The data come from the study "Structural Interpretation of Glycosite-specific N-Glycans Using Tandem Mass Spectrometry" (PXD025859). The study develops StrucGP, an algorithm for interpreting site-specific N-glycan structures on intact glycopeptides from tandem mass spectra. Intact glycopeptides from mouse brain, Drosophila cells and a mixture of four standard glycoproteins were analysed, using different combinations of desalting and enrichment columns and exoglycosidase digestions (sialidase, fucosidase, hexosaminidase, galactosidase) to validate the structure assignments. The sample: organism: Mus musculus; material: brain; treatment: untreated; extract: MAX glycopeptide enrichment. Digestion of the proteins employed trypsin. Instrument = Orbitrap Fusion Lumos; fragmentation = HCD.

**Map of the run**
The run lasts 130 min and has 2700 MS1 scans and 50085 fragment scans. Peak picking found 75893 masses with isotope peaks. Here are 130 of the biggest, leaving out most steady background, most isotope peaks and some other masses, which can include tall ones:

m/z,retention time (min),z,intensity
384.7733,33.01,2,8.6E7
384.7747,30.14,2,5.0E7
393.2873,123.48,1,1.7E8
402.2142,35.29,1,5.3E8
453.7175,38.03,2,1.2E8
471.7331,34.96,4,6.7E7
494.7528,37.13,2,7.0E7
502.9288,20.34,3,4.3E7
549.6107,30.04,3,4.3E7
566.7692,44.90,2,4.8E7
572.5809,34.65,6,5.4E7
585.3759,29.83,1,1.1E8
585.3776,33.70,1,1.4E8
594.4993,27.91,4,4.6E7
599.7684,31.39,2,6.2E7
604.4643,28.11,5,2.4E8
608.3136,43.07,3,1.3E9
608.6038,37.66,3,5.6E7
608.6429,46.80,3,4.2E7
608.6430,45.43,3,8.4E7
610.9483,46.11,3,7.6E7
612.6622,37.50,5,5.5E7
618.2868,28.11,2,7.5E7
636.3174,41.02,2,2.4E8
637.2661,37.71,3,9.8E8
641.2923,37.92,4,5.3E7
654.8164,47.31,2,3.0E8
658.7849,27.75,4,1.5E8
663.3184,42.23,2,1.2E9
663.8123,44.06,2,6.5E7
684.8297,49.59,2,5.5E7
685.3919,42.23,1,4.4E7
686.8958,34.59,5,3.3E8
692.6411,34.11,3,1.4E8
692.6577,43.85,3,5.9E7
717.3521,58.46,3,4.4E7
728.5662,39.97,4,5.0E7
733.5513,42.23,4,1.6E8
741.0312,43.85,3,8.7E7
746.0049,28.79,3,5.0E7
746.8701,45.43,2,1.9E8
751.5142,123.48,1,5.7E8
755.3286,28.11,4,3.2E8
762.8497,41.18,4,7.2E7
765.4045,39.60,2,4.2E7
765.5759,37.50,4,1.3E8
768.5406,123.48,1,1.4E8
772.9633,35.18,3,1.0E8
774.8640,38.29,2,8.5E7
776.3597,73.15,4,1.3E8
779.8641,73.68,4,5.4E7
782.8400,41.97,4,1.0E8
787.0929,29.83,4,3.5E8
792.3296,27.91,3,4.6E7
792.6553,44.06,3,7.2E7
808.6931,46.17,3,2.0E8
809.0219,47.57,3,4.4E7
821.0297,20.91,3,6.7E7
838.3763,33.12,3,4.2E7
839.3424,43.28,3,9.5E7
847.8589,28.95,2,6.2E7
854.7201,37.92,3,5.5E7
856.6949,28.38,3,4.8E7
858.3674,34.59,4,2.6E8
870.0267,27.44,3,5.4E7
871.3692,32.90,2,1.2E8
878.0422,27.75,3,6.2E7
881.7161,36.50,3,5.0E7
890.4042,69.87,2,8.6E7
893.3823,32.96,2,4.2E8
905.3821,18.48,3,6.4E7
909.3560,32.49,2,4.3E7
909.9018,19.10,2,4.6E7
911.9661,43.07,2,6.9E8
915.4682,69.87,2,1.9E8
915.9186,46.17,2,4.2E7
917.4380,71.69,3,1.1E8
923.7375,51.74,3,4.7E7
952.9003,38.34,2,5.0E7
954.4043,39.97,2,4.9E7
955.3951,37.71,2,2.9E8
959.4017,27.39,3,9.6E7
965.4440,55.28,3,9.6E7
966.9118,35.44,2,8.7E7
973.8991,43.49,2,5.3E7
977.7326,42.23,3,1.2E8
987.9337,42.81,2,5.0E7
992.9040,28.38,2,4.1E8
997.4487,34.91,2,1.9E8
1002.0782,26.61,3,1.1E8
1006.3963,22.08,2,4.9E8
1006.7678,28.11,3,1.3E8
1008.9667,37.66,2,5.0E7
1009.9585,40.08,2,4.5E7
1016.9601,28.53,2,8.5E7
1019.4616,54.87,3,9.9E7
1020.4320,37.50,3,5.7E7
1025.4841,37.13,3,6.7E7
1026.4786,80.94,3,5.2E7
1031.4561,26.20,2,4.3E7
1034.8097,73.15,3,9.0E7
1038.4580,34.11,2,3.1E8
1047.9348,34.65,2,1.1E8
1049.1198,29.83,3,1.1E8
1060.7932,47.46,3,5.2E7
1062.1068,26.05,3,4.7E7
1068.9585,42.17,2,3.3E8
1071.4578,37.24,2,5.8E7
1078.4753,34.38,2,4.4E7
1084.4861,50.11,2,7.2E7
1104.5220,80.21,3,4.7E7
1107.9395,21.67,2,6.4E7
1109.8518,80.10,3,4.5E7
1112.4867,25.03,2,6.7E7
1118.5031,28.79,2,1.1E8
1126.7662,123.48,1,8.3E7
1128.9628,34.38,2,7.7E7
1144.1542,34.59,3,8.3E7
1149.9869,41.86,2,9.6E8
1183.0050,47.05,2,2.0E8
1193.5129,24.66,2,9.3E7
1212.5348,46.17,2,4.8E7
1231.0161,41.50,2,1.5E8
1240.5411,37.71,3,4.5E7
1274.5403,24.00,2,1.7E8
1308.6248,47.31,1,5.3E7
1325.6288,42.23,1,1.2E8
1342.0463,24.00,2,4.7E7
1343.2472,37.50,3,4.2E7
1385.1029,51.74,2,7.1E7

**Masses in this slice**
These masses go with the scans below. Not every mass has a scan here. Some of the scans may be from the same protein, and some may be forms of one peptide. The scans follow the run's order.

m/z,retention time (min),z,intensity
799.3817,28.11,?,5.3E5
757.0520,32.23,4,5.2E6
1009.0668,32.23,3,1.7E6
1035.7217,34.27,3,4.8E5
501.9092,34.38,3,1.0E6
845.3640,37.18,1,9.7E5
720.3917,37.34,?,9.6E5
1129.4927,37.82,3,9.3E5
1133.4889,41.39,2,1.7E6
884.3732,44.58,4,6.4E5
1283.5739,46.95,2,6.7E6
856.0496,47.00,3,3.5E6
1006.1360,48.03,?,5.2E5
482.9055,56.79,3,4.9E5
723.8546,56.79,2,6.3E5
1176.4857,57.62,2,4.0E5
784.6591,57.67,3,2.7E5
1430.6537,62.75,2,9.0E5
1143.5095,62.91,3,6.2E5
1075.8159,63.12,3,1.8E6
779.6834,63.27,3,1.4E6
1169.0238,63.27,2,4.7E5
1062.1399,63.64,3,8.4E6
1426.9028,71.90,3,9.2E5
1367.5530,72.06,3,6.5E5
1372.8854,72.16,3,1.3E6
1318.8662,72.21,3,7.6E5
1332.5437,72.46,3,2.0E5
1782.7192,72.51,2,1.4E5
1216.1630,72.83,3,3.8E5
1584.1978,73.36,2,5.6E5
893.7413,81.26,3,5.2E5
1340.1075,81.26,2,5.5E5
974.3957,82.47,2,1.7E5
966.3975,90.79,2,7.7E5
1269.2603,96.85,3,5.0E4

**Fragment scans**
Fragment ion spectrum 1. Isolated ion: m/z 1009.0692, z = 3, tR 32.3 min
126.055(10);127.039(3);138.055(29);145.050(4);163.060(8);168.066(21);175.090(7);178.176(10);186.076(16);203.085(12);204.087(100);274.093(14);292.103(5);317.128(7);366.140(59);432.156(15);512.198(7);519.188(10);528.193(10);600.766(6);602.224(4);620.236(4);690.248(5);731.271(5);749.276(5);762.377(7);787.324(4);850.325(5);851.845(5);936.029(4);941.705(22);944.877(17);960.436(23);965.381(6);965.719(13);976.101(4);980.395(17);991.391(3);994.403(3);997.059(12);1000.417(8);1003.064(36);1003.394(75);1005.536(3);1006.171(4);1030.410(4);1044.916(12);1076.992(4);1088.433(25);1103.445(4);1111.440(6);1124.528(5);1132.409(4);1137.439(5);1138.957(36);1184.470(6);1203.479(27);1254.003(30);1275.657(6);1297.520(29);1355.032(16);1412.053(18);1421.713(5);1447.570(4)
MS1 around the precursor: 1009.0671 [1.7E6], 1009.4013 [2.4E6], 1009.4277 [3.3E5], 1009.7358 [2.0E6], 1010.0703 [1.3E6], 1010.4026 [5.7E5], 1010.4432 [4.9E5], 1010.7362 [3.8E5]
Peaks accounted for:
y6+	762.38
y10++	600.77
y13++ +EED	787.32
y14++ +E	851.85
y16++ +GE	944.88
y17++ +A	980.40
y18++ +E	1044.92
y19++ +S	1088.43
y20++ +T	1138.96
y21++ +E	1203.48
y22++ +T	1254.00
y23++ +S	1297.52
y24++ +D	1355.03
y25++ +N	1412.05
y25+++	941.71
y26++ +A	1447.57
y26+++	965.38
b2+ +MA	203.09
b3+ +N	317.13
b4+ +D	432.16
b5+ +S	519.19
b6+ +T	620.24
b7+ +E	749.28
b8+ +T	850.33
b11+ +SEA	1137.44
b21++	1132.41
b6-H2O+	602.22
b7-H2O+	731.27
a2+	175.09
precursor-H2O+++	1003.06
precursor-NH3+++	1003.39
y26+++ isotope	965.72
Proposed peptides:
#1 MANDSTETSEAGEEEEDHEGDSENKER (0.99)
Protein: Synaptic vesicle membrane protein VAT-1 homolog-like (Vat1l, Q80TB8)

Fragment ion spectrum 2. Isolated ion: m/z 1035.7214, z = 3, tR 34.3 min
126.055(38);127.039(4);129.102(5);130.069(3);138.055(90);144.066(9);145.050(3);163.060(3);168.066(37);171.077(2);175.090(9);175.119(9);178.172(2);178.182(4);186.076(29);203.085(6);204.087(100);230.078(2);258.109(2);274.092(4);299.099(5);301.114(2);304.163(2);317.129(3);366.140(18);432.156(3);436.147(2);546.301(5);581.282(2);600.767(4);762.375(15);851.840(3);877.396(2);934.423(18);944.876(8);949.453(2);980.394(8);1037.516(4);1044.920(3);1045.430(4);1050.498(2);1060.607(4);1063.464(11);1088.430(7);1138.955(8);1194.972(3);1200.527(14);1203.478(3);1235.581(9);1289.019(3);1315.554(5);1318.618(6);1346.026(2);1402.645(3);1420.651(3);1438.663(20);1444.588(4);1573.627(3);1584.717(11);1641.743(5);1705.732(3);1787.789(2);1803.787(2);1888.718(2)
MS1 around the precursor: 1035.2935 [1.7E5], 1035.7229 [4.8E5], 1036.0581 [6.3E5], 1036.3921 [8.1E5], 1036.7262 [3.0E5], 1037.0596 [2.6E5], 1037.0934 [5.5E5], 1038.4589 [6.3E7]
Against scan 1, the neutral mass is about 79.96 Da heavier. The peaks in common include scan 1's y10++, y14++, y16++, y17++, y18++, y19++, y20++ and y21++.
Peaks accounted for:
y1+ +R	175.12
y2+ +E	304.16
y4+ +NK	546.30
y6+ +SE	762.38
y7+ +D	877.40
y8+ +G	934.42
y9+ +E	1063.46
y10+ +H	1200.53
y10++	600.77
y11+ +D	1315.55
y12+ +E	1444.59
y13+ +E	1573.63
y14++ +E	851.84
y16++ +GE	944.88
y17++ +A	980.39
y18++ +E	1044.92
y19++ +S	1088.43
y20++ +T	1138.96
y21++ +E	1203.48
b2+ +MA	203.09
b3+ +N	317.13
b4+ +D	432.16
y21-NH3++	1194.97
y24-H3PO4++	1346.03
a2+	175.09
int. EAG	258.11
int. AND	301.11
y18++ isotope	1045.43
Proposed peptides:
#1 MANDS(+79.97)TETSEAGEEEEDHEGDSENKER (0.75)
#2 MANDST(+79.97)ETSEAGEEEEDHEGDSENKER (0.25)
The site of the modification is ambiguous.
Protein: Synaptic vesicle membrane protein VAT-1 homolog-like (Vat1l, Q80TB8)

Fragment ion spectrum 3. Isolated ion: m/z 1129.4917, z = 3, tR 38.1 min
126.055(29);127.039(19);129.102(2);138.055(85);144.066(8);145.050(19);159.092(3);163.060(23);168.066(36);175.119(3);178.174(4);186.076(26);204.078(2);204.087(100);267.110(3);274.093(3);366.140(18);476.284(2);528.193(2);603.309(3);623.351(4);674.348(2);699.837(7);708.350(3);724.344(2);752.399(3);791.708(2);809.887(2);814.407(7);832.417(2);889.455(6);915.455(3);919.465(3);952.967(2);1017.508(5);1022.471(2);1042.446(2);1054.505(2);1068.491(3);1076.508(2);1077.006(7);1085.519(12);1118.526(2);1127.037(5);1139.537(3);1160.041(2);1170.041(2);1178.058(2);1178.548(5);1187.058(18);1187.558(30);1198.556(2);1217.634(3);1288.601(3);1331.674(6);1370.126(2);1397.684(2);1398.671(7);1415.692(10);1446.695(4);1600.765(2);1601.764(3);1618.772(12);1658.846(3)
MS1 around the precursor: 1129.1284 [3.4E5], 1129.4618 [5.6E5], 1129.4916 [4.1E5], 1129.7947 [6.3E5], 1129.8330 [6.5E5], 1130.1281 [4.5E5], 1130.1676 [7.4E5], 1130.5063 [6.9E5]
Peaks accounted for:
y1+ +R	175.12
y4+ +SLT	476.28
y5+ +F	623.35
y6+ +E	752.40
y7+ +H	889.46
y8+ +Q	1017.51
y10+ +SI	1217.63
y11+ +N	1331.67
y12+ +D	1446.70
b2+ +HE	267.11
b6+	724.34
oxonium HexNAc fragment	138.06
oxonium HexNAc fragment	144.07
oxonium HexNAc-2H2O	168.07
oxonium HexNAc-H2O	186.08
oxonium HexNAc	204.09
oxonium HexHexNAc	366.14
oxonium Hex2HexNAc	528.19
Y1+++	791.71
Y0++	1085.52
Y1++	1187.06
Y2++	1288.60
Y1++ isotope	1187.56
Proposed peptides:
#1 HEN(+1216.42)NTKDNSIQHEFSLTR (0.90)
Protein: Thy-1 membrane glycoprotein (Thy1, P01831)

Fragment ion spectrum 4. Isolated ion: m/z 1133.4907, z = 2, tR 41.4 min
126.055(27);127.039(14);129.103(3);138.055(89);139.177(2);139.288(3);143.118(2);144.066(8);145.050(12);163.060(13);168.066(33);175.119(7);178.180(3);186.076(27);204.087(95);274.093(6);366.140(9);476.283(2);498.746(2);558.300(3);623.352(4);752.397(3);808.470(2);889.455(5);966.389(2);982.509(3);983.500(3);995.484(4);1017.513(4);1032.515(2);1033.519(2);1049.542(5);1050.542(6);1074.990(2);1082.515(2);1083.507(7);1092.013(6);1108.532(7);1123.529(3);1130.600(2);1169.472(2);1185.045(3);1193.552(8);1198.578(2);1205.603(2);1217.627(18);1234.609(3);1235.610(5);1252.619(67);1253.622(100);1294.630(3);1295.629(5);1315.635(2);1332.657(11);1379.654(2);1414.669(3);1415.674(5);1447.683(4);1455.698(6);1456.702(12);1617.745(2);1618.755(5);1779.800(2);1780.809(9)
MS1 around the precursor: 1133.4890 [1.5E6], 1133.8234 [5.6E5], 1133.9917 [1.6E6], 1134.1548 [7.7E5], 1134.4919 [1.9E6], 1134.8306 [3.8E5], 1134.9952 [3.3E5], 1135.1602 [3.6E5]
Peaks accounted for: nothing assigned
Proposed peptides: unassigned

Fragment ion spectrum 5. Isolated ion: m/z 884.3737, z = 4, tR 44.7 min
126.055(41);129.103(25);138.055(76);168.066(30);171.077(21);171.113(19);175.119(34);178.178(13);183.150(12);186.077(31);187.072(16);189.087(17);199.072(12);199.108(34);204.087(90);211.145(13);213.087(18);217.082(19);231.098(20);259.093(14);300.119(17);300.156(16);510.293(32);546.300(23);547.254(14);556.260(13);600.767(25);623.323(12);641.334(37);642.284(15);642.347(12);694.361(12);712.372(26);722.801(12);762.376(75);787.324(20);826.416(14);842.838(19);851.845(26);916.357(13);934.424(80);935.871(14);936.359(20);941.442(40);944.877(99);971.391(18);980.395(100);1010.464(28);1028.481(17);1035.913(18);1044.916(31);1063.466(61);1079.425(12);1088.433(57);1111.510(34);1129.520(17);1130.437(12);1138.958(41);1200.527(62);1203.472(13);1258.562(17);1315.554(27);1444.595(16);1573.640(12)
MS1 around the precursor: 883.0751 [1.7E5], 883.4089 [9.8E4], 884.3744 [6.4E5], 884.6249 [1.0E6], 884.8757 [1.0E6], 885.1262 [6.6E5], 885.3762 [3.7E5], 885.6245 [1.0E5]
Against scan 1, the neutral mass is about 509.28 Da heavier. The peaks in common include scan 1's y13++, y14++, y16++, y17++, y18++, y19++, y20++ and y21++. Moved by the same mass: scan 1's b2+ to 712.37 (b7+ here), b3+ to 826.42 (b8+ here), b4+ to 941.44 (b9+ here), b5+ to 1028.48 (b10+ here), b6+ to 1129.52 (b11+ here).
Peaks accounted for:
y1+ +R	175.12
y4+ +NKE	546.30
y6+ +SE	762.38
y8+ +GD	934.42
y9+ +E	1063.47
y10+ +H	1200.53
y10++	600.77
y11+ +D	1315.55
y12+ +E	1444.60
y12++	722.80
y13+ +E	1573.64
y13++	787.32
y14++ +E	851.85
y15++ +E	916.36
y16++ +G	944.88
y17++ +A	980.40
y18++ +E	1044.92
y19++ +S	1088.43
y20++ +T	1138.96
y21++ +E	1203.47
b2+ +TP	199.11
b3+ +T	300.16
b5+ +PL	510.29
b6+ +M	641.33
b7+ +A	712.37
b8+ +N	826.42
b9+ +D	941.44
b10+ +S	1028.48
b11+ +T	1129.52
b12+ +E	1258.56
y14-H2O++	842.84
y16-H2O++	935.87
y16-NH3++	936.36
y17-H2O++	971.39
y18-H2O++	1035.91
y19-H2O++	1079.43
y20-NH3++	1130.44
b6-H2O+	623.32
b7-H2O+	694.36
b10-H2O+	1010.46
b11-H2O+	1111.51
a2+	171.11
int. ST-H2O	171.08
int. PL-CO	183.15
int. GE	187.07
int. ST	189.09
int. SE-H2O	199.07
int. PL	211.15
int. TE-H2O	213.09
int. SE	217.08
int. TE	231.10
int. EE	259.09
Proposed peptides:
#1 TPTPLMANDSTETSEAGEEEEDHEGDSENKER (0.60)
#2 PTTPLMANDSTETSEAGEEEEDHEGDSENKER (0.40)
The peaks leave doubt about the order of one residue pair.
Protein: Synaptic vesicle membrane protein VAT-1 homolog-like (Vat1l, Q80TB8), if the peptide is right

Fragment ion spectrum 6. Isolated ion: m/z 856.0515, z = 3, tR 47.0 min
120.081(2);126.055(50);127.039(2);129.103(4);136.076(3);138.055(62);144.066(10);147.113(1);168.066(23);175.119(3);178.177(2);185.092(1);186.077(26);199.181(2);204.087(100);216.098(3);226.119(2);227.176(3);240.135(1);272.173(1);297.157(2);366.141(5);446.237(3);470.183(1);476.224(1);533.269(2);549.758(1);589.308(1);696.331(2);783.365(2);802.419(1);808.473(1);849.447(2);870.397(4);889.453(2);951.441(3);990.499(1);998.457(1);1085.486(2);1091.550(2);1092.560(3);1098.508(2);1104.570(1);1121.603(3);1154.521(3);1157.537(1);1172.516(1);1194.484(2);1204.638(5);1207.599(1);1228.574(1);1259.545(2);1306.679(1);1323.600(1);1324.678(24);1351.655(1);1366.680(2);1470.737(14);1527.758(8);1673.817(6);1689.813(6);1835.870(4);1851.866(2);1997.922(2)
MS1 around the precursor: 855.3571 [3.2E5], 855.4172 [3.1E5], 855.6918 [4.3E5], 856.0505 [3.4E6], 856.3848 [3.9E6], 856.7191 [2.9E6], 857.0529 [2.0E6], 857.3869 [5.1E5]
Peaks accounted for:
y1+ +R	175.12
y4+ +PSS	446.24
y5+ +S	533.27
y6+ +Y	696.33
y7+ +S	783.37
y8+ +S	870.40
y9+ +Q	998.46
y10+ +S	1085.49
y11+ +S	1172.52
y12+ +S	1259.55
b4+	470.18
b12+	1194.48
imm. F	120.08
imm. Y	136.08
Proposed peptides:
#1 SNMHFTSSSTGGLSSSQSSYSPSSR (0.90)
Protein: E3 ubiquitin-protein ligase KCMF1 (Kcmf1, Q80UY2)

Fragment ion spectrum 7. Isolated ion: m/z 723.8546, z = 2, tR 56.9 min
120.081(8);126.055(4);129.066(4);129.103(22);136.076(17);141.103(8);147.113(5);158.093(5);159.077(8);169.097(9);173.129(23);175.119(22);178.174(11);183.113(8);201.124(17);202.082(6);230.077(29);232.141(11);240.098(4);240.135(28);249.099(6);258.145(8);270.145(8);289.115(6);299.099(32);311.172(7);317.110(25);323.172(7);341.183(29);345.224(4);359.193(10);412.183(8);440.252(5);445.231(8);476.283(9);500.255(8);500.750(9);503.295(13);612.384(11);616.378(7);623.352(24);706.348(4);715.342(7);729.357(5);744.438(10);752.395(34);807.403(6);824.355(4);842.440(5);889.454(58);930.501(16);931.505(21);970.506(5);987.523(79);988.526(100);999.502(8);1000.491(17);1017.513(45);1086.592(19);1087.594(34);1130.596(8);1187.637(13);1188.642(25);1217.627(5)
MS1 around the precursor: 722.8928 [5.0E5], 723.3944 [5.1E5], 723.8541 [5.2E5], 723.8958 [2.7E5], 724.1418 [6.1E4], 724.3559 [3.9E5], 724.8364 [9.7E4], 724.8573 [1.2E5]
Peaks accounted for:
y1+ +R	175.12
y4+ +SLT	476.28
y5+ +F	623.35
y6+ +E	752.40
y7+ +H	889.45
y7++	445.23
y8+ +Q	1017.51
y9+ +I	1130.60
y10+ +S	1217.63
b2+ +DN	230.08
b3+ +S	317.11
b7+	824.36
y1-NH3+	158.09
y8-H2O+	999.50
y8-NH3+	1000.49
y8-H2O++	500.26
y8-NH3++	500.75
b3-H2O+	299.10
b4-H2O+	412.18
a2+	202.08
a3+	289.12
precursor-NH3++	715.34
imm. F	120.08
Proposed peptides:
#1 DNSIQHEFSLTR (0.99)
Protein: Thy-1 membrane glycoprotein (Thy1, P01831)
Further peaks fit a co-eluting peptide: ASVTVGGEQISAIGR, 2+, precursor 722.89. Ions: b2+ 159.08, y2+ 232.14, b3+ 258.15, y3+ 345.22, b4+ 359.19, y5+ 503.30, y6+ 616.38, y7+ 744.44, y9+ 930.50, y10+ 987.52, y11+ 1086.59, y12+ 1187.64

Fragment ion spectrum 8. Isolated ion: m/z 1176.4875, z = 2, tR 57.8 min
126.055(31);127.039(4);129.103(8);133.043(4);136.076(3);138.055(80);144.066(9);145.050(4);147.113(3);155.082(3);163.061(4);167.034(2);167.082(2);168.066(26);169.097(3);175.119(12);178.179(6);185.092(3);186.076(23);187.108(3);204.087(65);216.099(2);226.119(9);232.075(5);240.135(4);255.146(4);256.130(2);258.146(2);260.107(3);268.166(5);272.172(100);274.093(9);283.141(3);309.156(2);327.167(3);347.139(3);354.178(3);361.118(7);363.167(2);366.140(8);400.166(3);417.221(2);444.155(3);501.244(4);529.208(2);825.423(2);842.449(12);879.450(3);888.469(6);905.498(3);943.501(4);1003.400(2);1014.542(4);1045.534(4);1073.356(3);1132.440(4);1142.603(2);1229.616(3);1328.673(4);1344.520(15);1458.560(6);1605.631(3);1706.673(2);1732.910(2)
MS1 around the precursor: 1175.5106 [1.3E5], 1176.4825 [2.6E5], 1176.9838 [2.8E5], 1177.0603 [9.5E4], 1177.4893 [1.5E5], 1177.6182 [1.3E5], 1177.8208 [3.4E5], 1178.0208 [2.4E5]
Peaks accounted for:
y1+ +R	175.12
y2+ +P	272.17
y4+ +ND	501.24
y8+	1003.40
y9+ +E	1132.44
y11+ +PD	1344.52
y12+ +N	1458.56
y13+ +F	1605.63
y14+ +T	1706.67
b2+ +VS	187.11
y2-NH3+	255.15
b2-H2O+	169.10
b3-H2O+	268.17
int. SVC(+57.02)	347.14
int. C(+57.02)AE	361.12
int. TFN	363.17
imm. C(cam)	133.04
Proposed peptides:
#1 VSVC(+57.02)AETFNPDEEEEDNDPR (0.99)
Protein: cAMP-dependent protein kinase type II-alpha regulatory subunit (Prkar2a, P12367)

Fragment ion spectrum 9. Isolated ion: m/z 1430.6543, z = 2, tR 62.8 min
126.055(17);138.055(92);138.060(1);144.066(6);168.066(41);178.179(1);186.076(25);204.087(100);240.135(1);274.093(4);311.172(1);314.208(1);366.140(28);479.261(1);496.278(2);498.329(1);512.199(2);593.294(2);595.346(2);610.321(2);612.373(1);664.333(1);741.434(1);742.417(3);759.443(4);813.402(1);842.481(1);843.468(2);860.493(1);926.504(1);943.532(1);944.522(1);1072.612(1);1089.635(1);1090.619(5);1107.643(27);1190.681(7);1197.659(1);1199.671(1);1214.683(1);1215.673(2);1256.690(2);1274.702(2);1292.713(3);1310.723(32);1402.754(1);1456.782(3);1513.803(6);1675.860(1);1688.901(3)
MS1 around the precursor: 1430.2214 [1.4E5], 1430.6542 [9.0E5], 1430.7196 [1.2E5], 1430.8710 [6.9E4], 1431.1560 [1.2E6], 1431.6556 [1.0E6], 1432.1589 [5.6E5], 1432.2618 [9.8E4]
Peaks accounted for:
y4+	496.28
y5+ +N	610.32
b3+ +VLT	314.21
b5+ +LA	498.33
b6+ +N	612.37
b7+ +F	759.44
b8+ +T	860.49
y5-NH3+	593.29
y6-NH3+	664.33
b6-NH3+	595.35
b7-H2O+	741.43
b7-NH3+	742.42
b8-H2O+	842.48
b8-NH3+	843.47
b9-H2O+	943.53
oxonium HexNAc fragment	138.06
oxonium HexNAc fragment	144.07
oxonium HexNAc-2H2O	168.07
oxonium HexNAc-H2O	186.08
oxonium HexNAc	204.09
oxonium HexHexNAc	366.14
oxonium HexHexNAcFuc	512.20
Y0+	1107.64
Y1+	1310.72
Y1+Fuc+	1456.78
Y2+	1513.80
Y3+	1675.86
Proposed peptides:
#1 VLTLANFTTK with an N-glycan of about 1753 Da, composition not settled (0.90)
Protein: Thy-1 membrane glycoprotein (Thy1, P01831)

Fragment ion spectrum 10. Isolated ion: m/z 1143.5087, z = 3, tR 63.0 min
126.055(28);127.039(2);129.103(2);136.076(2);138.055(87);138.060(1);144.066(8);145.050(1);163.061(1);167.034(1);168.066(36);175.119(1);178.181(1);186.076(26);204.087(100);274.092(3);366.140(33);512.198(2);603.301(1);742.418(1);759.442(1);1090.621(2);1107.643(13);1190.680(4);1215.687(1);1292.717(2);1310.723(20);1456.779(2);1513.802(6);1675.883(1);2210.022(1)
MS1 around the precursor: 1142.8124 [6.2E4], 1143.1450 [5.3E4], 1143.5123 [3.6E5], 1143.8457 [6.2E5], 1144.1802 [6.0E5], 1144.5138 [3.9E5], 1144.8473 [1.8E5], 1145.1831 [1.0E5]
Peaks accounted for: nothing assigned
Proposed peptides: unidentified

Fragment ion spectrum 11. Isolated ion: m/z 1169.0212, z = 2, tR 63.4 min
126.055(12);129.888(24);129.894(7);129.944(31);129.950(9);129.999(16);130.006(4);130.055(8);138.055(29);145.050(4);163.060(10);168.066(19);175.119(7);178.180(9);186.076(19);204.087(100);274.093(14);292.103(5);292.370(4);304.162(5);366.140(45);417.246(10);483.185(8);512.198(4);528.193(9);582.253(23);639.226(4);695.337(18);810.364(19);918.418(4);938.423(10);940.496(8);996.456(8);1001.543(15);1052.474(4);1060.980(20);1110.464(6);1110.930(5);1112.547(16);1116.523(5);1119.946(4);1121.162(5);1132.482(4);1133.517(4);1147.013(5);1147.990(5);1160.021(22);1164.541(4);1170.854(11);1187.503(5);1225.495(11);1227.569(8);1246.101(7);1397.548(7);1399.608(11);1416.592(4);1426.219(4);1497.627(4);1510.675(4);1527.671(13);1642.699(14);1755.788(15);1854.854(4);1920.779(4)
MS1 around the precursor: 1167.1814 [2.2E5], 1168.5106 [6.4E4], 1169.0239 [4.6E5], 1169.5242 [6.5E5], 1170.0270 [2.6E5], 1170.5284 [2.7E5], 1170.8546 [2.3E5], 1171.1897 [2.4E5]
Peaks accounted for:
y1+ +R	175.12
y2+ +E	304.16
y3+ +I	417.25
y7+	940.50
y9+ +GD	1112.55
y10+ +D	1227.57
y12+ +GD	1399.61
y13+ +Q	1527.67
y14+ +D	1642.70
y15+ +I	1755.79
y16+ +V	1854.85
y17++ +H	996.46
y18++ +E	1060.98
b4+	483.19
b5+ +V	582.25
b6+ +I	695.34
b7+ +D	810.36
b8+ +Q	938.42
b10+ +GD	1110.46
b11+ +D	1225.50
b13+ +GD	1397.55
b17+	1920.78
y18-NH3++	1052.47
precursor-H2O++	1160.02
Proposed peptides:
#1 TDEHVIDQGDDGDNFYVIER (0.99)
Protein: cAMP-dependent protein kinase type II-alpha regulatory subunit (Prkar2a, P12367)

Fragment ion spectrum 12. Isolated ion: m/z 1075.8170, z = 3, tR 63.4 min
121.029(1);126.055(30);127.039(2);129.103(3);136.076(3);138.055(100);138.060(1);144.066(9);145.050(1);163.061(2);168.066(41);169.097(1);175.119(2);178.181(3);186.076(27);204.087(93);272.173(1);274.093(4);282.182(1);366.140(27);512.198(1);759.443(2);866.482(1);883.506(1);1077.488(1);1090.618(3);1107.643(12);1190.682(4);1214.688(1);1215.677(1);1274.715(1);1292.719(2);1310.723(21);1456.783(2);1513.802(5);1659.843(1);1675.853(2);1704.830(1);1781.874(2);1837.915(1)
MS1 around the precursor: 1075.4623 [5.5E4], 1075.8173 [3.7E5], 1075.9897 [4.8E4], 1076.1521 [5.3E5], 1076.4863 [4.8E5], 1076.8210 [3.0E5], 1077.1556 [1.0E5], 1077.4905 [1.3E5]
Peaks accounted for: nothing assigned
Proposed peptides: no peptide assigned

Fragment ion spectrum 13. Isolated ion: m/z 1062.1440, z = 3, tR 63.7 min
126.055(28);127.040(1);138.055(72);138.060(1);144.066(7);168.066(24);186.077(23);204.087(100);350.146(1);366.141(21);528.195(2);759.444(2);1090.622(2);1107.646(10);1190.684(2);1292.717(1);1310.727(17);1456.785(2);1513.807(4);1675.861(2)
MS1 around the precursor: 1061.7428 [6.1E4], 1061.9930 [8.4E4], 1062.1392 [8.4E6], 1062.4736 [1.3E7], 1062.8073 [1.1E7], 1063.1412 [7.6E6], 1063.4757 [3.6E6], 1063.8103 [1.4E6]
Peaks accounted for: nothing assigned
Proposed peptides: unidentified

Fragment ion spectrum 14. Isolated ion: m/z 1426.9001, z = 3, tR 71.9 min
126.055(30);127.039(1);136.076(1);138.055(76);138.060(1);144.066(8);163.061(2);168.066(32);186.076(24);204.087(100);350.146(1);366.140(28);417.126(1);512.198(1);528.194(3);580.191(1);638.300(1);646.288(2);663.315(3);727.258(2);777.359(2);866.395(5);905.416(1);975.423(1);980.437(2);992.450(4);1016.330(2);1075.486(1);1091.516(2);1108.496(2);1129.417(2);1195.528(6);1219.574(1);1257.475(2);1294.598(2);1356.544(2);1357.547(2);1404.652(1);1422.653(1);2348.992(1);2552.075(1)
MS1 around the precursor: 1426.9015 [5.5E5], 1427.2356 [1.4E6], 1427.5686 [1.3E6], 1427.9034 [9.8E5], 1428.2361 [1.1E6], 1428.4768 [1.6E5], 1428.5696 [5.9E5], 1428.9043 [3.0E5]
Peaks accounted for: nothing assigned
Proposed peptides: none found

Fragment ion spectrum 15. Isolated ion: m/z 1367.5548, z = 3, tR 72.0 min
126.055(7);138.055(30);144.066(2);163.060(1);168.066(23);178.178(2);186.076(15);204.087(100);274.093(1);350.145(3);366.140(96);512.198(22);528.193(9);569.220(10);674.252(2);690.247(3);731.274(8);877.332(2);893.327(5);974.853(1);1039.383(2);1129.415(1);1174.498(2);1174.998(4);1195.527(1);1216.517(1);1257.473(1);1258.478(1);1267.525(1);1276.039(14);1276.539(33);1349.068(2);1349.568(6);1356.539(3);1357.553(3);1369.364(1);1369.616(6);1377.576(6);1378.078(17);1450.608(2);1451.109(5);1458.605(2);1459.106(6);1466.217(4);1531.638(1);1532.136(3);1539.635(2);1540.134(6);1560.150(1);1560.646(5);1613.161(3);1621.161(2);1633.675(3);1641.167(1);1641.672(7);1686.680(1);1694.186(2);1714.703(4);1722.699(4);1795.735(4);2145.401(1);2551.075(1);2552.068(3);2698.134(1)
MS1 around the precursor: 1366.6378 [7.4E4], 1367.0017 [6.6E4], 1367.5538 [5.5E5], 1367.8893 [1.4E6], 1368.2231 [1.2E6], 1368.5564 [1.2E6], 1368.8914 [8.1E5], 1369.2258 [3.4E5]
Peaks accounted for: nothing assigned
Proposed peptides: not identified

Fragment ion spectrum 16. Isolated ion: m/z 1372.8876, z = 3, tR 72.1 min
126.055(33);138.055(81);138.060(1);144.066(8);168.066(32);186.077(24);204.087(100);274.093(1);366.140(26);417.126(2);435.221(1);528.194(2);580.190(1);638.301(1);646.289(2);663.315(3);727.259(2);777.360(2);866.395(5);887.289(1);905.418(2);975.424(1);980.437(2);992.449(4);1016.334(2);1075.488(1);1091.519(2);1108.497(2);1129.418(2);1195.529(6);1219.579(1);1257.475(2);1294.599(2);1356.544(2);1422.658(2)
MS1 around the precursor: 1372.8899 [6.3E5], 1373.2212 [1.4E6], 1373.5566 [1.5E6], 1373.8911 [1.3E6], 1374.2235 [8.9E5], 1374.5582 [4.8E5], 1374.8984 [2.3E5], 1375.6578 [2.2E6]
Peaks accounted for: nothing assigned
Proposed peptides: not identified

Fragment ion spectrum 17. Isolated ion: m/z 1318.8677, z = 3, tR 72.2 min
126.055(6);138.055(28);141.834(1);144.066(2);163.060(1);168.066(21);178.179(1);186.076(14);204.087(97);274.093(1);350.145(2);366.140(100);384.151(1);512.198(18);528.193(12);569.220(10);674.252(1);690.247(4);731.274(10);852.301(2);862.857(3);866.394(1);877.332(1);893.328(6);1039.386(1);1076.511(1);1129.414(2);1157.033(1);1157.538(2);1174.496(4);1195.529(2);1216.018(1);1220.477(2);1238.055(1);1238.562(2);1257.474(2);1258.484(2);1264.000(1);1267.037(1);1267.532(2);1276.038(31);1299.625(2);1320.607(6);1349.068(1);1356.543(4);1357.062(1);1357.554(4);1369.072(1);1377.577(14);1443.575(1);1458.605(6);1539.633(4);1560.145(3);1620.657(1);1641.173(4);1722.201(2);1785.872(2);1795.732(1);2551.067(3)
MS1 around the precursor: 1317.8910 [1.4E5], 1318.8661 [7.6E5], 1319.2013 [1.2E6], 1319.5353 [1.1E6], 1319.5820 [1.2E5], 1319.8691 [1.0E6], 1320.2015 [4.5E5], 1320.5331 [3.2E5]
Peaks accounted for:
b9+	1129.41
b10+ +Q	1257.47
b11+ +V	1356.54
b12+ +S	1443.58
oxonium HexNAc fragment	138.06
oxonium HexNAc fragment	144.07
oxonium HexNAc-2H2O	168.07
oxonium HexNAc-H2O	186.08
oxonium HexNAc	204.09
oxonium HexHexNAc	366.14
oxonium HexHexNAcFuc	512.20
oxonium Hex2HexNAc	528.19
Y1+Fuc++	1357.06
Y2+Fuc++	1458.61
b10+ isotope	1258.48
Y1+Fuc++ isotope	1357.55
Proposed peptides:
#1 DEGDYFC(+57.02)ELQVSGANPM(+15.99)SSNK with an N-glycan of about 1591 Da, composition not settled (0.90)
Protein: Thy-1 membrane glycoprotein (Thy1, P01831)

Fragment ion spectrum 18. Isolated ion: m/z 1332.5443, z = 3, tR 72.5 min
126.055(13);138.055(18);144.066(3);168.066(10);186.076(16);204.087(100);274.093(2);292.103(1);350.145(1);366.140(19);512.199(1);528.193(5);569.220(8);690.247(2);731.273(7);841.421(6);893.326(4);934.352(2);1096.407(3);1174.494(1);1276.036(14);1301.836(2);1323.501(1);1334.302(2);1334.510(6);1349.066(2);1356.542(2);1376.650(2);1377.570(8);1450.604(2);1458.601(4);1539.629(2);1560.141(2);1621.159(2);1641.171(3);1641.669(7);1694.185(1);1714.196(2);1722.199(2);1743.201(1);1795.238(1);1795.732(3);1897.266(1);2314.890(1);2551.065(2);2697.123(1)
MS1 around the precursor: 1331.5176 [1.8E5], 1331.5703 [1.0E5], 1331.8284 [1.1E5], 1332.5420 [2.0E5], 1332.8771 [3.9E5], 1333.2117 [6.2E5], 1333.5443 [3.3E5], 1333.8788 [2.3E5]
Peaks accounted for: nothing assigned
Proposed peptides: no confident match

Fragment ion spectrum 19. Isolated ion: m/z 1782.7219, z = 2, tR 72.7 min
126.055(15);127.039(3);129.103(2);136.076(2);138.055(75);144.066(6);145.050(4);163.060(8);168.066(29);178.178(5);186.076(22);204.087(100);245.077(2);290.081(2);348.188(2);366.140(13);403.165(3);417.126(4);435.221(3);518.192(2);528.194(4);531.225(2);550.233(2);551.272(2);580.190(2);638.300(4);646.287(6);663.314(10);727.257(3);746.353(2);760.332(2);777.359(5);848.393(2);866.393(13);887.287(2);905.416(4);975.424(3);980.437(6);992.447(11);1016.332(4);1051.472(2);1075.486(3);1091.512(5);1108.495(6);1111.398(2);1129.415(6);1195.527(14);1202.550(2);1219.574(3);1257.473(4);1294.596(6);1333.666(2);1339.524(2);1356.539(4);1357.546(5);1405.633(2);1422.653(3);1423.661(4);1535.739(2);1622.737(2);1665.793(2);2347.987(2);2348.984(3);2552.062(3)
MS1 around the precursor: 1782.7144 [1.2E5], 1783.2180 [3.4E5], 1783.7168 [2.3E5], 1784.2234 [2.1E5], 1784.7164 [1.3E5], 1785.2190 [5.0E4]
Peaks accounted for: nothing assigned
Proposed peptides: unidentified

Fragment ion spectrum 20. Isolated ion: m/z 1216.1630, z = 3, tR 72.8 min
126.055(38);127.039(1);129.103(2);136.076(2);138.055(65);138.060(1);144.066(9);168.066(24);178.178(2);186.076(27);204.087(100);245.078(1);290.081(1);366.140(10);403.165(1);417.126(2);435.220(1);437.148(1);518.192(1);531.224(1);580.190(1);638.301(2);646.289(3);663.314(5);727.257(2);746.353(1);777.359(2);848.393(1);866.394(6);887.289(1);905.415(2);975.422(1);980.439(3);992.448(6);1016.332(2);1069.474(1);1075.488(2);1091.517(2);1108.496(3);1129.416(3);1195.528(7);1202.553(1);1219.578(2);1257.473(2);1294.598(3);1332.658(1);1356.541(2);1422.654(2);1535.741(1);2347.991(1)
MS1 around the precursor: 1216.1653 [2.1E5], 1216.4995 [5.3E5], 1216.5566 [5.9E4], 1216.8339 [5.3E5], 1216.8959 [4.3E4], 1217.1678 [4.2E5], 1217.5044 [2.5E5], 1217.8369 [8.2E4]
Peaks accounted for:
y4+	435.22
y6+ +PM	663.31
y7+ +N	777.36
y8+ +A	848.39
y9+ +G	905.42
y10+ +S	992.45
y1-H2O+	129.10
y6-NH3+	646.29
y10-NH3+	975.42
oxonium HexNAc fragment	138.06
oxonium HexNAc fragment	144.07
oxonium HexNAc-2H2O	168.07
oxonium HexNAc-H2O	186.08
oxonium HexNAc	204.09
oxonium HexHexNAc	366.14
Y0+	1091.52
Y1+	1294.60
int. PMSS	403.17
Proposed peptides:
#1 VSGANPMSSNK with an N-glycan of about 2555 Da, composition not settled (0.90)
Protein: Thy-1 membrane glycoprotein (Thy1, P01831)

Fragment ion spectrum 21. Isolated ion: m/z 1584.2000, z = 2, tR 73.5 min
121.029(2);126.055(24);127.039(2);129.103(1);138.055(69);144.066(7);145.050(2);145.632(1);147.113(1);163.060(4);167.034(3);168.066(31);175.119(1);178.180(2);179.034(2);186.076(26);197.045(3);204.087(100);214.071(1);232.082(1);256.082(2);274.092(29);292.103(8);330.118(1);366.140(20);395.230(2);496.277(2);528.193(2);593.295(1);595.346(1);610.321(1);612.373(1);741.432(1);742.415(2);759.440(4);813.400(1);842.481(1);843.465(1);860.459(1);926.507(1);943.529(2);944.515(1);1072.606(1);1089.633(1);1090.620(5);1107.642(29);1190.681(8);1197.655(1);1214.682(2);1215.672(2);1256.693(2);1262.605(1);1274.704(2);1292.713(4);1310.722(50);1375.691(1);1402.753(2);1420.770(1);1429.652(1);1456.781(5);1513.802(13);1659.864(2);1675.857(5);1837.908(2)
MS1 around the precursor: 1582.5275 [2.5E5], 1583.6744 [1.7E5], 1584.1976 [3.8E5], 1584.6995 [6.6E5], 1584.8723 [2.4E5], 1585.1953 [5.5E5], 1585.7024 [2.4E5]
Peaks accounted for:
y1+ +K	147.11
y4+ +FTT	496.28
y5+ +N	610.32
b6+	612.37
b7+ +F	759.44
y1-H2O+	129.10
y5-NH3+	593.30
b6-NH3+	595.35
b7-H2O+	741.43
b7-NH3+	742.42
b8-H2O+	842.48
b8-NH3+	843.47
b9-H2O+	943.53
b9-NH3+	944.52
oxonium HexNAc fragment	138.06
oxonium HexNAc fragment	144.07
oxonium HexNAc-2H2O	168.07
oxonium HexNAc-H2O	186.08
oxonium HexNAc	204.09
oxonium NeuAc-H2O	274.09
oxonium NeuAc	292.10
oxonium HexHexNAc	366.14
oxonium Hex2HexNAc	528.19
Y0+	1107.64
Y1+	1310.72
Y1+Fuc+	1456.78
Y2+	1513.80
Y2+Fuc+	1659.86
Y3+	1675.86
Y4+	1837.91
Proposed peptides:
#1 VLTLAN(+2059.73)FTTK (0.90)
Protein: Thy-1 membrane glycoprotein (Thy1, P01831)

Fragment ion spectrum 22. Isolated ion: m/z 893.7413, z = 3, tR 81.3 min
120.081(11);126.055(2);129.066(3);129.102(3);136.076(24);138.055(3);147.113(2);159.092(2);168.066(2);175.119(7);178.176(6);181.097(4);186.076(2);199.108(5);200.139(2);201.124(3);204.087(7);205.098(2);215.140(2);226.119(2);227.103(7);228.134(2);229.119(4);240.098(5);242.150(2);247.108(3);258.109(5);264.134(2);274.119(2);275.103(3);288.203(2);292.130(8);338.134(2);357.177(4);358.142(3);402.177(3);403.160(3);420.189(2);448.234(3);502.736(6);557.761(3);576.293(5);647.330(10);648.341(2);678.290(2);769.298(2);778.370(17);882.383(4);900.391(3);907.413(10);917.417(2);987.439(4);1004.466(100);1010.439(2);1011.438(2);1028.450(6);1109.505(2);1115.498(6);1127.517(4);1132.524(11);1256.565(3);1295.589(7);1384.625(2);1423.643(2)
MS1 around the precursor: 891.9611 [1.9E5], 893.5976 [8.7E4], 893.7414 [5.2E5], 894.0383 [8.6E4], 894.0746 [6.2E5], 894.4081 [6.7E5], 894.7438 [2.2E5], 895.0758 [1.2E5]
Peaks accounted for:
y1+ +R	175.12
y2+ +L	288.20
y3+ +C(+57.02)	448.23
y4+ +Q	576.29
y5+ +A	647.33
y6+ +M	778.37
y7+ +E	907.41
y8+ +P	1004.47
y8++	502.74
y9+ +Q	1132.52
y10+ +Y	1295.59
y11+ +Q	1423.64
b2+ +FG	205.10
b8+	900.39
b9+ +Q	1028.45
b10+ +V	1127.52
b11+ +E	1256.57
b12+ +Q	1384.63
y8-NH3+	987.44
y9-NH3+	1115.50
y9-H2O++	557.76
b7-H2O+	769.30
b8-H2O+	882.38
b9-H2O+	1010.44
b10-H2O+	1109.51
int. PE-CO	199.11
int. QV-CO	200.14
int. VE-CO	201.12
int. TL	215.14
int. QP	226.12
int. PE	227.10
int. QV	228.13
int. VE	229.12
int. EQ-H2O	240.10
int. LQ	242.15
int. EQ	258.11
int. QY-CO	264.13
int. QY	292.13
int. QVE	357.18
int. PEM	358.14
int. QYQ	420.19
imm. F	120.08
imm. Y	136.08
b9-H2O+ isotope	1011.44
Proposed peptides:
#1 FGFSSC(+57.02)TLQVEQYQPEMAQC(+57.02)LR (0.95)
#2 FGSFSC(+57.02)TLQVEQYQPEMAQC(+57.02)LR (0.05)
The peaks leave doubt about the order of one residue pair.
Protein: Probable proton-coupled zinc antiporter SLC30A3 (Slc30a3, P97441)

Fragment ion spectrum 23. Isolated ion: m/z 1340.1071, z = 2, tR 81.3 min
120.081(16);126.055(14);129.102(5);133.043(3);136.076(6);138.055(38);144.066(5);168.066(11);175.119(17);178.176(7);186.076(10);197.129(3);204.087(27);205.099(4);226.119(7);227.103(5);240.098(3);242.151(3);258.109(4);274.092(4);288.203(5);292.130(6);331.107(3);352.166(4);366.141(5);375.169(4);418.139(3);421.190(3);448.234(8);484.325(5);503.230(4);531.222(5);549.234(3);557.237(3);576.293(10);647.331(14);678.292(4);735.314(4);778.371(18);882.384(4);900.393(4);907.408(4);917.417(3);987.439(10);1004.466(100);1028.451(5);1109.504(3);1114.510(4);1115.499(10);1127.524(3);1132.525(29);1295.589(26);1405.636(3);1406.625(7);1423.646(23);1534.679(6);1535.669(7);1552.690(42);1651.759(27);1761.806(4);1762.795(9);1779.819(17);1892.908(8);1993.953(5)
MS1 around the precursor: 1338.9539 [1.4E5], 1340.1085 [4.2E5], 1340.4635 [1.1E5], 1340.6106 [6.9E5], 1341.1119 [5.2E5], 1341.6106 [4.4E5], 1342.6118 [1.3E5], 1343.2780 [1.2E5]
Same neutral mass as scan 22, in a different charge state and at about the same time. Recurring here: scan 22's y4+, y5+, y6+, y7+, y8+, y9+, y10+ and y11+.
Peaks accounted for:
y1+ +R	175.12
y2+ +L	288.20
y3+ +C(+57.02)	448.23
y4+ +Q	576.29
y5+ +A	647.33
y6+ +M	778.37
y7+ +E	907.41
y8+ +P	1004.47
y9+ +Q	1132.53
y10+ +Y	1295.59
y11+ +Q	1423.65
y12+ +E	1552.69
y13+ +V	1651.76
y14+ +Q	1779.82
y15+ +L	1892.91
y16+ +T	1993.95
b2+ +FG	205.10
b3+ +F	352.17
b8+	900.39
b9+ +Q	1028.45
b10+ +V	1127.52
y8-NH3+	987.44
y9-H2O+	1114.51
y9-NH3+	1115.50
y11-H2O+	1405.64
y11-NH3+	1406.63
y12-H2O+	1534.68
y12-NH3+	1535.67
y14-H2O+	1761.81
y14-NH3+	1762.80
b4-H2O+	421.19
b8-H2O+	882.38
b10-H2O+	1109.50
int. QP	226.12
int. PE	227.10
int. EQ-H2O	240.10
int. LQ	242.15
int. EQ	258.11
int. QY	292.13
int. C(+57.02)TL	375.17
int. C(+57.02)TLQ	503.23
int. EQYQ	549.23
int. PEMAQ	557.24
imm. F	120.08
imm. C(cam)	133.04
imm. Y	136.08
Proposed peptides:
#1 FGFSSC(+57.02)TLQVEQYQPEMAQC(+57.02)LR (0.99)
Protein: Probable proton-coupled zinc antiporter SLC30A3 (Slc30a3, P97441)

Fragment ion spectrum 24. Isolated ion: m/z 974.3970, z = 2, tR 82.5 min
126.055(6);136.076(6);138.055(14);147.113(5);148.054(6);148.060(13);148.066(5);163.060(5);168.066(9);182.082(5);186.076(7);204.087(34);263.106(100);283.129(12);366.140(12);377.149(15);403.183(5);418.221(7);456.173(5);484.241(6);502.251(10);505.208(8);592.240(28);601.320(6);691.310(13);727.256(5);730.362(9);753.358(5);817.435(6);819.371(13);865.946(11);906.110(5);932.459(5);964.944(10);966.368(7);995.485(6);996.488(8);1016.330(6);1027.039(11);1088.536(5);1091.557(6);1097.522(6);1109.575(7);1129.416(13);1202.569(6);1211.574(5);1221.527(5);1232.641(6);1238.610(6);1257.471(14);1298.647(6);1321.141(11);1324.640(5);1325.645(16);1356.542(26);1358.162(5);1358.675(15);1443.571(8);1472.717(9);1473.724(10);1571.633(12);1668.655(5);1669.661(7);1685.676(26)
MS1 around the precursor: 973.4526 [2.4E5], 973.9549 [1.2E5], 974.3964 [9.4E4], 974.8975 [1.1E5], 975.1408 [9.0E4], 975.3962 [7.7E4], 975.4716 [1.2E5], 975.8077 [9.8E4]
Peaks accounted for:
y2+ +PM(+15.99)	263.11
y3+ +N	377.15
y5+ +GA	505.21
y6+ +S	592.24
y7+ +V	691.31
y8+ +Q	819.37
y9+ +L	932.46
y11+ +C(+57.02)E	1221.53
b6+	727.26
b8+ +C(+57.02)E	1016.33
b9+ +L	1129.42
b10+ +Q	1257.47
b11+ +V	1356.54
b12+ +S	1443.57
b14+ +GA	1571.63
b15+ +N	1685.68
b15-NH3+	1668.66
imm. Y	136.08
b15-NH3+ isotope	1669.66
Proposed peptides:
#1 DEGDYFC(+57.02)ELQVSGANPM(+15.99) (0.98)
Protein: Thy-1 membrane glycoprotein (Thy1, P01831)

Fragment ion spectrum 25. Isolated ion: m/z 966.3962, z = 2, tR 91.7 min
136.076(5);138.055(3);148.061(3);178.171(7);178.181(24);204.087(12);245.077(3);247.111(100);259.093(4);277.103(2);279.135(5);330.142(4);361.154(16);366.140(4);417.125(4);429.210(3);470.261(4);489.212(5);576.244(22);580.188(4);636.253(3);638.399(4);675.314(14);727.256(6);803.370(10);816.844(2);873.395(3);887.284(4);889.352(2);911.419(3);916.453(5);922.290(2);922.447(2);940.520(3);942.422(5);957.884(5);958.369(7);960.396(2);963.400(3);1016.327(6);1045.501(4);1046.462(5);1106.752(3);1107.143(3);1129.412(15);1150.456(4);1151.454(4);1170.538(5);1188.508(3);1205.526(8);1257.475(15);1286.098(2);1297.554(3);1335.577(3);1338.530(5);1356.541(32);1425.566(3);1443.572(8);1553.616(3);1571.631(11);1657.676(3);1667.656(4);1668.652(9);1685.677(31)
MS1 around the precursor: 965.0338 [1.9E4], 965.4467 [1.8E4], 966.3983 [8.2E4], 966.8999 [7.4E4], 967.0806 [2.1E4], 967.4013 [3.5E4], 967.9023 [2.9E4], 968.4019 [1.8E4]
Relative to scan 24, this peptide measures about 16.00 Da lighter. Recurring here: scan 24's b6+, b8+, b9+, b10+, b11+, b12+, b14+ and b15+. Shifted by that mass: scan 24's y2+ to 247.11, y3+ to 361.15, y5+ to 489.21, y6+ to 576.24, y7+ to 675.31.
Peaks accounted for:
y2+ +PM	247.11
y3+ +N	361.15
y5+ +GA	489.21
y6+ +S	576.24
y7+ +V	675.31
y8+ +Q	803.37
y9+ +L	916.45
y10+ +E	1045.50
y11+ +C(+57.02)	1205.53
b2+ +DE	245.08
b4+ +GD	417.13
b5+ +Y	580.19
b6+ +F	727.26
b7+ +C(+57.02)	887.28
b8+ +E	1016.33
b9+ +L	1129.41
b10+ +Q	1257.48
b11+ +V	1356.54
b12+ +S	1443.57
b14+ +GA	1571.63
b15+ +N	1685.68
y11-NH3+	1188.51
y12-NH3+	1335.58
b11-H2O+	1338.53
b12-H2O+	1425.57
b14-H2O+	1553.62
b15-H2O+	1667.66
b15-NH3+	1668.65
a15+	1657.68
precursor-NH3++	957.88
int. SGAN	330.14
int. ELQV	470.26
imm. Y	136.08
Proposed peptides:
#1 DEGDYFC(+57.02)ELQVSGANPM (0.99)
Protein: Thy-1 membrane glycoprotein (Thy1, P01831)

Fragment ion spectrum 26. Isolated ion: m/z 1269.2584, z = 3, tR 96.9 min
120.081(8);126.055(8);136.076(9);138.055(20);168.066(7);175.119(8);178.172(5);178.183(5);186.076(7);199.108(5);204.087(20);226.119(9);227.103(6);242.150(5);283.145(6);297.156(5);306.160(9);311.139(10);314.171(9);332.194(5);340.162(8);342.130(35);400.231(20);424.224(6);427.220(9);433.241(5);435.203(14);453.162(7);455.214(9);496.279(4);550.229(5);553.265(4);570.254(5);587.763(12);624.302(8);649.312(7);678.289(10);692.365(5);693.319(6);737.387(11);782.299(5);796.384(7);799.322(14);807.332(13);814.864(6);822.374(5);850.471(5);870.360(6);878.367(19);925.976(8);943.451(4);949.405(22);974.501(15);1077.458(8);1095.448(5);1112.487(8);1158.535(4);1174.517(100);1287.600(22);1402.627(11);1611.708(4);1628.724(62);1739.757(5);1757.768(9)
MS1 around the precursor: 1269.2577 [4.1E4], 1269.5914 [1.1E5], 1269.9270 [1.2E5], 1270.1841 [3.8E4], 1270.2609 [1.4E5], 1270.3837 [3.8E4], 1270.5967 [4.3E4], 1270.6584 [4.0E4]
Peaks accounted for:
y1+ +R	175.12
y2+ +M	306.16
y3+ +E	435.20
y4+ +D	550.23
y5+ +Q	678.29
y6+ +E	807.33
y7+ +A	878.37
y8+ +A	949.41
y9+ +Q	1077.46
y10+ +P	1174.52
y10++	587.76
y11+ +L	1287.60
y12+ +D	1402.63
y14+ +PE	1628.72
y14++	814.86
y15+ +E	1757.77
b2+ +YF	311.14
b3+ +L	424.22
b5+ +AE	624.30
b6+ +L	737.39
b7+ +L	850.47
y14-NH3+	1611.71
y15-H2O+	1739.76
a2+	283.15
int. EP-CO	199.11
int. PQ	226.12
int. EP	227.10
int. PQA	297.16
int. LAE	314.17
int. PNQ	340.16
int. PED	342.13
int. LSEP	427.22
int. PEDL	455.21
int. PNQTE	570.25
imm. F	120.08
imm. Y	136.08
Proposed peptides:
#1 YFLAELLSEPNQTENDALEPEDLPQAAEQDEMR (0.98)
Protein: Somatostatin (Sst, P60041)

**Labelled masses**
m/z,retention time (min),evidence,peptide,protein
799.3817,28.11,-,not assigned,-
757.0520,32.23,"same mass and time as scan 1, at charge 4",MANDSTETSEAGEEEEDHEGDSENKER,Vat1l
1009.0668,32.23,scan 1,MANDSTETSEAGEEEEDHEGDSENKER,Vat1l
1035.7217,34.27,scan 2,MANDS(+79.97)TETSEAGEEEEDHEGDSENKER (site uncertain),Vat1l
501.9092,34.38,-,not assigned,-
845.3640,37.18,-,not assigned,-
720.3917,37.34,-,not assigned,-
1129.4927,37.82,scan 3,HEN(+1216.42)NTKDNSIQHEFSLTR,Thy1
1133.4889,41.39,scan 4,not assigned,-
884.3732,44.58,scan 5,TPTPLMANDSTETSEAGEEEEDHEGDSENKER (uncertain),"Vat1l, if the peptide is right"
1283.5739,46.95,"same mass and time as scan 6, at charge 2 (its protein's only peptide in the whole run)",SNMHFTSSSTGGLSSSQSSYSPSSR,Kcmf1 (rests on one peptide)
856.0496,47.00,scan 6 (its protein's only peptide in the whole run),SNMHFTSSSTGGLSSSQSSYSPSSR,Kcmf1 (rests on one peptide)
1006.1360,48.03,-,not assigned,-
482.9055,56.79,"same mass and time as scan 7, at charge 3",DNSIQHEFSLTR,Thy1
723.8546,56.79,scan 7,DNSIQHEFSLTR,Thy1
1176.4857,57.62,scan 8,VSVC(+57.02)AETFNPDEEEEDNDPR,Prkar2a
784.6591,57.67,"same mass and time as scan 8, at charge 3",VSVC(+57.02)AETFNPDEEEEDNDPR,Prkar2a
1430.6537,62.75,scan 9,"VLTLANFTTK with an N-glycan of about 1753 Da, composition not settled",Thy1
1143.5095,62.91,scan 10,not assigned,-
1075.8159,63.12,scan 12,not assigned,-
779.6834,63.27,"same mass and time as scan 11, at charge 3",TDEHVIDQGDDGDNFYVIER,Prkar2a
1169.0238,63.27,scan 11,TDEHVIDQGDDGDNFYVIER,Prkar2a
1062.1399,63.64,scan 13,not assigned,-
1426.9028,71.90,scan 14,not assigned,-
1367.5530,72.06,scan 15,not assigned,-
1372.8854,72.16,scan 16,not assigned,-
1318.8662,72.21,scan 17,"DEGDYFC(+57.02)ELQVSGANPM(+15.99)SSNK with an N-glycan of about 1591 Da, composition not settled",Thy1
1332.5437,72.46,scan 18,not assigned,-
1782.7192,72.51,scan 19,not assigned,-
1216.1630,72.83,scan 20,VSGANPMSSNK carrying about 2555 Da of N-glycan of unsettled composition,Thy1
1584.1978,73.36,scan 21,VLTLAN(+2059.73)FTTK,Thy1
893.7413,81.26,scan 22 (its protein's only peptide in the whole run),FGFSSC(+57.02)TLQVEQYQPEMAQC(+57.02)LR,Slc30a3 (rests on one peptide)
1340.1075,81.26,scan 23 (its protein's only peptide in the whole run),FGFSSC(+57.02)TLQVEQYQPEMAQC(+57.02)LR,Slc30a3 (rests on one peptide)
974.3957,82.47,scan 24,DEGDYFC(+57.02)ELQVSGANPM(+15.99),Thy1
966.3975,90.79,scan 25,DEGDYFC(+57.02)ELQVSGANPM,Thy1
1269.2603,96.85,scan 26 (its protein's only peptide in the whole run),YFLAELLSEPNQTENDALEPEDLPQAAEQDEMR,Sst (rests on one peptide)

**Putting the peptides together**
- Scans 3, 7, 9, 17, 20, 21, 24 and 25: 6 peptides of Thy-1 membrane glycoprotein (Thy1, P01831). These scans cover residues 40-57 and 89-119 of its 162 residues.
- Scans 8 and 11: 2 peptides of cAMP-dependent protein kinase type II-alpha regulatory subunit (Prkar2a, P12367). These scans cover residues 95-114 and 159-178 of its 401 residues.